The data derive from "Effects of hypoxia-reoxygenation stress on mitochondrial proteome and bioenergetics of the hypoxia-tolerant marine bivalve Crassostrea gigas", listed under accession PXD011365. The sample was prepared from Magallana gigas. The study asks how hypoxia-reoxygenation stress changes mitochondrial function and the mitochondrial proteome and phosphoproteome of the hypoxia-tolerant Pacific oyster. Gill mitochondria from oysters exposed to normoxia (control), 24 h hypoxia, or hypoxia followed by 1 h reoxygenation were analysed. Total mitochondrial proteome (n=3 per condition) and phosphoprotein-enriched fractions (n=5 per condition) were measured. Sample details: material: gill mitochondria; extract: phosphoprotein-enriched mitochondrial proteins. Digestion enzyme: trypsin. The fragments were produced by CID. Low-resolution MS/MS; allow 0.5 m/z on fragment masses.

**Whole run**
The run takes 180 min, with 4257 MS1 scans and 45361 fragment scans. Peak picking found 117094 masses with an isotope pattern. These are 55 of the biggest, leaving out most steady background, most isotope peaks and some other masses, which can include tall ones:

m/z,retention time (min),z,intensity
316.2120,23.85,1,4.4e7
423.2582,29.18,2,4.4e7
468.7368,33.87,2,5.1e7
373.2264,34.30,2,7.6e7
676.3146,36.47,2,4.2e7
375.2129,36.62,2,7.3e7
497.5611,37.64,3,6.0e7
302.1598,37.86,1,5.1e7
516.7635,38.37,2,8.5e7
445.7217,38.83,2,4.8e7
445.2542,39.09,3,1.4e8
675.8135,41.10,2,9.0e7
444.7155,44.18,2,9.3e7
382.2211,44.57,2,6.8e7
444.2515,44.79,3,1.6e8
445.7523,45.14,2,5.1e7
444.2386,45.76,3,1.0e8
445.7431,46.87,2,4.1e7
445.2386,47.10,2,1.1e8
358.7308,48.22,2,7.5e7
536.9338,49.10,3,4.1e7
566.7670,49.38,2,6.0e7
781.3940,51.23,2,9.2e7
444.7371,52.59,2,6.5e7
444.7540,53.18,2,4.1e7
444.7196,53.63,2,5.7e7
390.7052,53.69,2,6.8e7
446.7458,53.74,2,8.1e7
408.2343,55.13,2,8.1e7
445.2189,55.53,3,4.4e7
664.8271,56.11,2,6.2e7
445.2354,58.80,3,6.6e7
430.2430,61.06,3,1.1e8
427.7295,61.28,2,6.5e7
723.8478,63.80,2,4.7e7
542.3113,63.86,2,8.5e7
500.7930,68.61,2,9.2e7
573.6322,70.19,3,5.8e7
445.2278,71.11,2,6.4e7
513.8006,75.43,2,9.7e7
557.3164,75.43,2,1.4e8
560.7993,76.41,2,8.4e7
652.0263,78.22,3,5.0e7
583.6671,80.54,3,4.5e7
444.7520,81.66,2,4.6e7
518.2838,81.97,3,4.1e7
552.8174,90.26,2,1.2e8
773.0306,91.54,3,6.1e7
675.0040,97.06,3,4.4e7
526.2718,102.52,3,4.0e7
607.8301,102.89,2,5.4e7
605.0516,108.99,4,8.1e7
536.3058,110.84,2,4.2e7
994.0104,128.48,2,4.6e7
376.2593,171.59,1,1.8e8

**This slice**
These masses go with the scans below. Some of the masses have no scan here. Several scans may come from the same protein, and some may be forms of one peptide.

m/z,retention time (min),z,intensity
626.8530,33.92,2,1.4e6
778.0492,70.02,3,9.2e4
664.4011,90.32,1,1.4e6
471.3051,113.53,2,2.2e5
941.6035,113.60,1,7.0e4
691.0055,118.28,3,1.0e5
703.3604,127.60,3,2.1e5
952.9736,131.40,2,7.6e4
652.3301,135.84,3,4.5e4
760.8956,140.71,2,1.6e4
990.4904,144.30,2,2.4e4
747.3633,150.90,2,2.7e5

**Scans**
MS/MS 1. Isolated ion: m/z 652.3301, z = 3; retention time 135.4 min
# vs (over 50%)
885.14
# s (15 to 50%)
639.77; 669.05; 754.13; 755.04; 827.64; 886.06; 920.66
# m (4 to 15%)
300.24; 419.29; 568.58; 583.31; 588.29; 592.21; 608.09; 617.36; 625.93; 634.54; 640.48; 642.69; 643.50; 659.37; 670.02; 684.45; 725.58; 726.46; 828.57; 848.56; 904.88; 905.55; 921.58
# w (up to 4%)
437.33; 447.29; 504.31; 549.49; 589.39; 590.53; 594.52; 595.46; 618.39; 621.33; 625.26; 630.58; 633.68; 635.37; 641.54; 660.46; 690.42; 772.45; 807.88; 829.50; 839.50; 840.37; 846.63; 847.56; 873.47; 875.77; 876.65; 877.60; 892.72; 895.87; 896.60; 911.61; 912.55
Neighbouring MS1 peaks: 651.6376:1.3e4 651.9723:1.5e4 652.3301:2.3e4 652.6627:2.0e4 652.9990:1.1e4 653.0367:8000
Putative peptide: DYREFELETIAN[Deamidated]NVIK
Assignment confidence: low, 50%
Competing matches: DYREFELETIANN[Deamidated]VIK (low, 45%)
The doubt is over which residue is modified.
Assignments for the first candidate: y8++ = 437.33, y5 = 588.29, b10-H2O++ = 639.77, y6 = 659.37, y6 isotope = 660.46, y7 = 772.45, b6 = 840.37, y8 = 873.47, b15++ = 904.88, y15++ = 920.66

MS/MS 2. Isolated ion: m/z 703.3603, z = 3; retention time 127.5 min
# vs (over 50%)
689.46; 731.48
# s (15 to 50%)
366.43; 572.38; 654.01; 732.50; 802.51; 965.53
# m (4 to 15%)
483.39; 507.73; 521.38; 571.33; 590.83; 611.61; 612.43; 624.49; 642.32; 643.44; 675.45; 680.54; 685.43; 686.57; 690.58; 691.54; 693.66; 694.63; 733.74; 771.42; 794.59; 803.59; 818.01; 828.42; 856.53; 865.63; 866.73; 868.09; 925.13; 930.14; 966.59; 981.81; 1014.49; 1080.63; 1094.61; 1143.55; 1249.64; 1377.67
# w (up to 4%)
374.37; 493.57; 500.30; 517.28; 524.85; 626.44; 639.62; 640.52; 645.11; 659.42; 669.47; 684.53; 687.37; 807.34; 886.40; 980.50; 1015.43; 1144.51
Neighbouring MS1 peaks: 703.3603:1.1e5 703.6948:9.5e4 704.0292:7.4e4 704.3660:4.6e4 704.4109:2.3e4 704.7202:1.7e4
Putative peptide: KIEEAAEGWEYAPLFNLK
Assignment confidence: high, 99%
Assignments: y6++ = 366.43, y3 = 374.37, b4 = 500.30, b9++ = 507.73, y4 = 521.38, b5 = 571.33, b10++ = 572.38, b6 = 642.32, b11++ = 654.01, y11++ = 669.47, b12-H2O++ = 680.54, b12++ = 689.46, y6 = 731.48, y6 isotope = 732.50, b7 = 771.42, b14++ = 794.59, y7 = 802.51, y7 isotope = 803.59, b8 = 828.42, b15++ = 868.09, y8 = 965.53, y8 isotope = 966.59, b9 = 1014.49, b9 isotope = 1015.43, y9 = 1094.61, b10 = 1143.55, b10 isotope = 1144.51, b12 = 1377.67

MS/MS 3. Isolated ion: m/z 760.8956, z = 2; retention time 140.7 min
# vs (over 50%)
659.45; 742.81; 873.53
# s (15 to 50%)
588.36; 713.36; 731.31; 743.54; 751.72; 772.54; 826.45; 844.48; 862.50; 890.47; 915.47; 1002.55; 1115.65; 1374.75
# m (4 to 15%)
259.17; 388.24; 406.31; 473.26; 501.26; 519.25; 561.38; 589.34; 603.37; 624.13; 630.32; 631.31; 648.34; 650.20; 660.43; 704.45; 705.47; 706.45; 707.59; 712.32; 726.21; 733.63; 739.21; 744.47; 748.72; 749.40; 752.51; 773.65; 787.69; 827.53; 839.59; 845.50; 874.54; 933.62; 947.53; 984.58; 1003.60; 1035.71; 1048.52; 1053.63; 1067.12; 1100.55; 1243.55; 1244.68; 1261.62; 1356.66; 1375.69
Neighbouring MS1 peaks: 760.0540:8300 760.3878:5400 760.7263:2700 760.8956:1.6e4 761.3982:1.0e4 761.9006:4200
Putative peptide: EFELETIAN[Deamidated]NVIK
Assignment confidence: high, 98%
Assignments: b2-H2O = 259.17, b3-H2O = 388.24, b3 = 406.31, y4 = 473.26, b4-H2O = 501.26, b4 = 519.25, y5 = 588.36, y5 isotope = 589.34, b5-H2O = 630.32, b5 = 648.34, y6 = 659.45, y6 isotope = 660.43, b6-H2O = 731.31, b6 = 749.40, prec-H2O++ = 751.72, y7 = 772.54, y7 isotope = 773.65, b7-H2O = 844.48, b7-H2O isotope = 845.50, b7 = 862.50, y8 = 873.53, y8 isotope = 874.54, b8-H2O = 915.47, b8 = 933.62, y9-H2O = 984.58, y9 = 1002.55, y9 isotope = 1003.60, b9 = 1048.52, y10 = 1115.65, b11-H2O = 1243.55, y11 = 1244.68, b11 = 1261.62, b12-H2O = 1356.66, b12 = 1374.75, b12 isotope = 1375.69

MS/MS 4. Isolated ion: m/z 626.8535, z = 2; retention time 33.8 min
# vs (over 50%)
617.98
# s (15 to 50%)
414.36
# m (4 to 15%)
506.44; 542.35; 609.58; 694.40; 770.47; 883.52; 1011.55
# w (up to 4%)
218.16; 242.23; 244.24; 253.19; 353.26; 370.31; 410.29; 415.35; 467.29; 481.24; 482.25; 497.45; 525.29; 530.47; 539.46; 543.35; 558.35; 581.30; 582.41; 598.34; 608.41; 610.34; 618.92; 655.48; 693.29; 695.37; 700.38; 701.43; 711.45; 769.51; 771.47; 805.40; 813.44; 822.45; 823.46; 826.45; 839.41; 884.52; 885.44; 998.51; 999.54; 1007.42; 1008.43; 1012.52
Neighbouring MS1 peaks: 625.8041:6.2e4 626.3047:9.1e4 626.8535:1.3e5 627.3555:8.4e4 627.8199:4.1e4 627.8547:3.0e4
Putative peptide: QLQGGNIQPVAK
Assignment confidence: high, 99%
Assignments: b3-NH3 = 353.26, y4 = 414.36, y4 isotope = 415.35, y10++ = 506.44, y5 = 542.35, y5 isotope = 543.35, b6-NH3 = 581.30, b6-NH3 isotope = 582.41, prec-H2O++ = 617.98, y6 = 655.48, b7-NH3 = 694.40, b7-NH3 isotope = 695.37, b8-NH3 = 822.45, b8-NH3 isotope = 823.46, y8 = 826.45, b8 = 839.41, y9 = 883.52, y9 isotope = 884.52, y10 = 1011.55, y10 isotope = 1012.52

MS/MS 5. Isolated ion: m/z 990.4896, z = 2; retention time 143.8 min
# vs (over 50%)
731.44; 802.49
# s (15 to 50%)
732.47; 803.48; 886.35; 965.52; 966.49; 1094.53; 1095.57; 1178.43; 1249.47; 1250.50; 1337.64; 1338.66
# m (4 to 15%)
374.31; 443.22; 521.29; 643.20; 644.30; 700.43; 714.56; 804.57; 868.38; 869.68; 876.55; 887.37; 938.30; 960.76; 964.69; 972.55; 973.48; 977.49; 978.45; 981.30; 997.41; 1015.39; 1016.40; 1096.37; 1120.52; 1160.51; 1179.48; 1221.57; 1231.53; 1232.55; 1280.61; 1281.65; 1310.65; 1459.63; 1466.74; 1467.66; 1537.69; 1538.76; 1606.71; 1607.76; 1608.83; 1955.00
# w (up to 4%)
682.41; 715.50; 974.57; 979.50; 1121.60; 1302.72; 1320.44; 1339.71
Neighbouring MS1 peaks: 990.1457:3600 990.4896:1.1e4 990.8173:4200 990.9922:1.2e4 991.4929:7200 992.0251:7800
Relative to scan 2, the neutral mass is about 128.09 Da lighter. Recurring here: that scan's y3, y4, y6, y7, y8 and y9. Moved by the same mass: scan 2's b5 to 443.22 (b4 here), b7 to 643.20 (b6 here), b8 to 700.43 (b7 here), b9 to 886.35 (b8 here), b10 to 1015.39 (b9 here).
Putative peptide: IEEAAEGWEYAPLFNLK
Assignment confidence: high, 99%
Assignments: y3 = 374.31, b4 = 443.22, y4 = 521.29, b6 = 643.20, b6 isotope = 644.30, b7-H2O = 682.41, b7 = 700.43, y6 = 731.44, y6 isotope = 732.47, y7 = 802.49, y7 isotope = 803.48, b8-H2O = 868.38, y15++ = 869.68, b8 = 886.35, b8 isotope = 887.37, y8 = 965.52, y8 isotope = 966.49, b9-H2O = 997.41, b9 = 1015.39, b9 isotope = 1016.40, y9 = 1094.53, y9 isotope = 1095.57, b10-H2O = 1160.51, b10 = 1178.43, b10 isotope = 1179.48, a11 = 1221.57, b11-H2O = 1231.53, b11 = 1249.47, b11 isotope = 1250.50, y10 = 1280.61, y10 isotope = 1281.65, y11 = 1337.64, y11 isotope = 1338.66, b13 = 1459.63, y12 = 1466.74, y12 isotope = 1467.66, y13 = 1537.69, y13 isotope = 1538.76, b14 = 1606.71, b14 isotope = 1607.76, y14 = 1608.83

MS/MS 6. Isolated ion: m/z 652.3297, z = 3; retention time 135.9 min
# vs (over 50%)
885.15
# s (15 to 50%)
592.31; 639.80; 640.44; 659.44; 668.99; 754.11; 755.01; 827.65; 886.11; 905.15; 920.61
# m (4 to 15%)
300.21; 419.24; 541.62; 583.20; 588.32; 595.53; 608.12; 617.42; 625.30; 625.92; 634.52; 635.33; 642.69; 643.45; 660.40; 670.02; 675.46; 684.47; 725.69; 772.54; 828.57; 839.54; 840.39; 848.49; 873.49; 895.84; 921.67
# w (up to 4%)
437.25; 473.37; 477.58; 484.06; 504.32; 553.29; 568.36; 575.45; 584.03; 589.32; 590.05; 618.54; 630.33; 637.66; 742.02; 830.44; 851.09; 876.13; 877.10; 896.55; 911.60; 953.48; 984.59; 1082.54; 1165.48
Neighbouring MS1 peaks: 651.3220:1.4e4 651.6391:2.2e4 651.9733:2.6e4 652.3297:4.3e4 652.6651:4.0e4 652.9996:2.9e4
Relative to scan 3, the neutral mass is about 434.19 Da heavier. Recurring here: that scan's y4, y5, y6, y7 and y8. Shifted by that mass: that scan's b3 to 840.39 (b6 here), b4 to 953.48 (b7 here), b5 to 1082.54 (b8 here).
Putative peptide: DYREFELETIAN[Deamidated]NVIK
Assignment confidence: fairly high, 95%
Assignments: y8++ = 437.25, y4 = 473.37, y5 = 588.32, y5 isotope = 589.32, b9++ = 592.31, y15-H2O+++ = 608.12, b10-H2O++ = 639.80, y6 = 659.44, y6 isotope = 660.40, b11++ = 684.47, b12++ = 742.02, y7 = 772.54, b6 = 840.39, b14++ = 848.49, y8 = 873.49, b15++ = 905.15, y15++ = 920.61, b7 = 953.48, b8 = 1082.54

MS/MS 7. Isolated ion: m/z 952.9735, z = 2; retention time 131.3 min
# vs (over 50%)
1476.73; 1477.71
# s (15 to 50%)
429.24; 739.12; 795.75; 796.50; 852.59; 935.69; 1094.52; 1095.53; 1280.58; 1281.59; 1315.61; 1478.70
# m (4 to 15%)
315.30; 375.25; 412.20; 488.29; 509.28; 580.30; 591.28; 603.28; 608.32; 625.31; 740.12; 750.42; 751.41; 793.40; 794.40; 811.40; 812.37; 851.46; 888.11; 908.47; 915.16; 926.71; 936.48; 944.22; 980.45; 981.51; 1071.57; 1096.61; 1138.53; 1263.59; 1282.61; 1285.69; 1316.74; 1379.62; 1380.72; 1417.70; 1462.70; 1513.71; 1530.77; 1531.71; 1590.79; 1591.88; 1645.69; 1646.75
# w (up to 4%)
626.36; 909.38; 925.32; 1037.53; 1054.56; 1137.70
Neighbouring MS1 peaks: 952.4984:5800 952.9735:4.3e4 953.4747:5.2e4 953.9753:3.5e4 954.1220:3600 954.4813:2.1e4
Putative peptide: SNLNPVWNETFDIDLK
Assignment confidence: high, 99%
Assignments: b3 = 315.30, y3 = 375.25, b4-NH3 = 412.20, b4 = 429.24, y4 = 488.29, b5-NH3 = 509.28, y5 = 603.28, b6-NH3 = 608.32, b6 = 625.31, b6 isotope = 626.36, y12++ = 739.12, y6 = 750.42, y6 isotope = 751.41, b7-H2O = 793.40, b7-NH3 = 794.40, y13++ = 795.75, b7 = 811.40, b7 isotope = 812.37, y7 = 851.46, y14++ = 852.59, b8-NH3 = 908.47, b8-NH3 isotope = 909.38, b8 = 925.32, y8 = 980.45, y8 isotope = 981.51, b9-NH3 = 1037.53, b9 = 1054.56, y9 = 1094.52, y9 isotope = 1095.53, b10-NH3 = 1138.53, y10-NH3 = 1263.59, y10 = 1280.58, y10 isotope = 1281.59, b11-NH3 = 1285.69, y11 = 1379.62, b12 = 1417.70, y12 = 1476.73, y12 isotope = 1477.71, b13-NH3 = 1513.71, b13 = 1530.77, b13 isotope = 1531.71, y13 = 1590.79, b14 = 1645.69, b14 isotope = 1646.75

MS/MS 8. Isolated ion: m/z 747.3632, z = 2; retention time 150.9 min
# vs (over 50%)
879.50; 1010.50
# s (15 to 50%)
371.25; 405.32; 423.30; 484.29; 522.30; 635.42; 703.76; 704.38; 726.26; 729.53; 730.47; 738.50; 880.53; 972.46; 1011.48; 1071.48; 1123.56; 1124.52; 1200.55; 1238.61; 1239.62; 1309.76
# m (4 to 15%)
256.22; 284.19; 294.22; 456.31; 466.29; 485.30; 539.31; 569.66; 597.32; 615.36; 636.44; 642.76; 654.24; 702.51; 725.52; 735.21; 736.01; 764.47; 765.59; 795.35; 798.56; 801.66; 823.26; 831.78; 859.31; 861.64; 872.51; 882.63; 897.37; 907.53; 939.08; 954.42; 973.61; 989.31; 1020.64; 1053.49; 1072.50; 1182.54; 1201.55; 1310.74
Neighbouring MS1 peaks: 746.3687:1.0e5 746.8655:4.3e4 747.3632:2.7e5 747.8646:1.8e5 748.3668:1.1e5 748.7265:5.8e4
Putative peptide: SPADLMDELVEFK
Assignment confidence: high, 99%
Assignments: b3 = 256.22, y2 = 294.22, b4 = 371.25, y3-H2O = 405.32, y3 = 423.30, a5 = 456.31, b5-H2O = 466.29, b5 = 484.29, b5 isotope = 485.30, y4 = 522.30, b6-H2O = 597.32, b6 = 615.36, y5 = 635.42, y5 isotope = 636.44, b7 = 730.47, prec-H2O++ = 738.50, y6 = 764.47, y6 isotope = 765.59, b8 = 859.31, y7 = 879.50, y7 isotope = 880.53, b9-H2O = 954.42, b9 = 972.46, b9 isotope = 973.61, y8 = 1010.50, y8 isotope = 1011.48, b10-H2O = 1053.49, b10 = 1071.48, b10 isotope = 1072.50, y9 = 1123.56, y9 isotope = 1124.52, b11-H2O = 1182.54, b11 = 1200.55, b11 isotope = 1201.55, y10 = 1238.61, y10 isotope = 1239.62, y11 = 1309.76, y11 isotope = 1310.74

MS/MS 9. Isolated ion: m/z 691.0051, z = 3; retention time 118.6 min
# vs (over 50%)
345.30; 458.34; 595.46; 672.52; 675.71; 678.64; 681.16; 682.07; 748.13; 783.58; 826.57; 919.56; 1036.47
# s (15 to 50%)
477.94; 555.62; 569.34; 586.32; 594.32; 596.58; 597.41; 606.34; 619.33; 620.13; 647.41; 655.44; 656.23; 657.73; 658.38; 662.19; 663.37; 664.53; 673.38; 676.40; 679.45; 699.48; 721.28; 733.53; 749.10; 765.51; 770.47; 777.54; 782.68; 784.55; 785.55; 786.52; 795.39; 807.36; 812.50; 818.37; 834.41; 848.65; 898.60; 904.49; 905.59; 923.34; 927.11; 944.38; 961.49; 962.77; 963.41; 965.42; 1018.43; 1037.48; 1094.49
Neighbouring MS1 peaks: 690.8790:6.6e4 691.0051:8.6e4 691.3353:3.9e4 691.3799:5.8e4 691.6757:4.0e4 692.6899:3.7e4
Putative peptide: KVEPDPVVDEEIDWWSK
Assignment confidence: high, 99%
Assignments: b5 = 569.34, y4 = 606.34, b11++ = 619.33, b12++ = 675.71, y5 = 721.28, b13++ = 733.53, b7 = 765.51, b14++ = 826.57, y6 = 834.41, b15++ = 919.56, b9-H2O = 961.49, y7 = 963.41

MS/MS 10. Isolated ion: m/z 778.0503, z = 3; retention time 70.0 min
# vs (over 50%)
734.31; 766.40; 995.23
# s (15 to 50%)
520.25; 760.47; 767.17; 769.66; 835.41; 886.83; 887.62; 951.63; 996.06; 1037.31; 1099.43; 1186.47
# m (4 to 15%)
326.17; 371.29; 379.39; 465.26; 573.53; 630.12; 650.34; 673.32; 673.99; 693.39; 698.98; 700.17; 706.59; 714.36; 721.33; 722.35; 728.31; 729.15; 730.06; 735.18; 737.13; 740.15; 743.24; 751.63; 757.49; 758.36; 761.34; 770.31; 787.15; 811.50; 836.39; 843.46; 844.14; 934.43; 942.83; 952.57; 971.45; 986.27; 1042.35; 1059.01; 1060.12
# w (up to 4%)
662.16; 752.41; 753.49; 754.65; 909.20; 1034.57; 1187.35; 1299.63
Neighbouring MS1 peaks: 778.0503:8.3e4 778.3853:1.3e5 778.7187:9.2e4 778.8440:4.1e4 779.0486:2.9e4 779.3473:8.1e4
Putative peptide: GGTQSESLNLSLTDGN[Deamidated]GRPTQAK
Assignment confidence: fairly high, 90%
Assignments: b4-H2O = 326.17, y7++ = 379.39, y9++ = 465.26, y11++ = 573.53, y13++ = 673.32, y14++ = 730.06, y21-H2O+++ = 734.31, y21+++ = 740.15, b8-NH3 = 743.24, y7 = 757.49, y7 isotope = 758.36, b8 = 760.47, b8 isotope = 761.34, y15++ = 787.15, y16++ = 843.46, y17++ = 886.83, y18++ = 951.63, y19++ = 995.23, y20++ = 1059.01

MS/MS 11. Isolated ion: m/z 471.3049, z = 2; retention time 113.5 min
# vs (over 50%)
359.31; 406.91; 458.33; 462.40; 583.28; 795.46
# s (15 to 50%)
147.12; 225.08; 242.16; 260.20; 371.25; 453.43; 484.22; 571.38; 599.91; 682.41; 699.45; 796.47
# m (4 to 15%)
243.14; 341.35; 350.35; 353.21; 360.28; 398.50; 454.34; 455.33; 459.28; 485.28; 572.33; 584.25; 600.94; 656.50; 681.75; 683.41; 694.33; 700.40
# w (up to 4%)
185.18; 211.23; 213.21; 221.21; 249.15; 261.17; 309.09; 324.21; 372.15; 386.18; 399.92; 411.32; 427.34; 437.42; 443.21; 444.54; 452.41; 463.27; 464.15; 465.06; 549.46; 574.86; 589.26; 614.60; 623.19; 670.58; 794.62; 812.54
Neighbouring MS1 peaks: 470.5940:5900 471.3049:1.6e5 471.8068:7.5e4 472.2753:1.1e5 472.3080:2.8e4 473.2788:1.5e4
Putative peptide: [Acetyl]-SLQLVVIK
Assignment confidence: high, 99%
Assignments: y1 = 147.12, b2-H2O = 225.08, y2-H2O = 242.16, y2 = 260.20, b3-H2O = 353.21, y3 = 359.31, y3 isotope = 360.28, b3 = 371.25, b3 isotope = 372.15, y7++ = 406.91, y4 = 458.33, y4 isotope = 459.28, prec-H2O++ = 462.40, b4 = 484.22, b4 isotope = 485.28, y5 = 571.38, y5 isotope = 572.33, b5 = 583.28, b5 isotope = 584.25, b6 = 682.41, b6 isotope = 683.41, y6 = 699.45, y6 isotope = 700.40, b7 = 795.46, b7 isotope = 796.47, y7 = 812.54

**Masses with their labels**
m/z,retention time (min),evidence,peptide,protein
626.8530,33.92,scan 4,QLQGGNIQPVAK,C2 domain-containing protein (A0A8W8J0S9)
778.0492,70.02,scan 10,GGTQSESLNLSLTDGN[Deamidated]GRPTQAK,C2 domain-containing protein (A0A8W8J0S9)
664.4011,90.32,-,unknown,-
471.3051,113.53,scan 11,[Acetyl]-SLQLVVIK,C2 domain-containing protein (A0A8W8J0S9)
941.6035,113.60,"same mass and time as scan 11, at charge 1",[Acetyl]-SLQLVVIK,C2 domain-containing protein (A0A8W8J0S9)
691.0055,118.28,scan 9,KVEPDPVVDEEIDWWSK,a variant or close relative of C2 domain-containing protein (A0A8W8J0S9)
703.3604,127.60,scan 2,KIEEAAEGWEYAPLFNLK,C2 domain-containing protein (A0A8W8J0S9)
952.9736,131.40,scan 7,SNLNPVWNETFDIDLK,C2 domain-containing protein (A0A8W8J0S9)
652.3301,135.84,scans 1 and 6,DYREFELETIAN[Deamidated]NVIK,a variant or close relative of C2 domain-containing protein (A0A8W8J0S9)
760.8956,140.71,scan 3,EFELETIAN[Deamidated]NVIK,a variant or close relative of C2 domain-containing protein (A0A8W8J0S9)
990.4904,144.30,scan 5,IEEAAEGWEYAPLFNLK,C2 domain-containing protein (A0A8W8J0S9)
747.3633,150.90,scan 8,SPADLMDELVEFK,C2 domain-containing protein (A0A8W8J0S9)

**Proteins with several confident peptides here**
- Scans 1, 2, 3, 4, 5, 6, 7, 8, 9, 10 and 11: 10 peptides of C2 domain-containing protein (A0A8W8J0S9, Magallana gigas) or of its close relatives.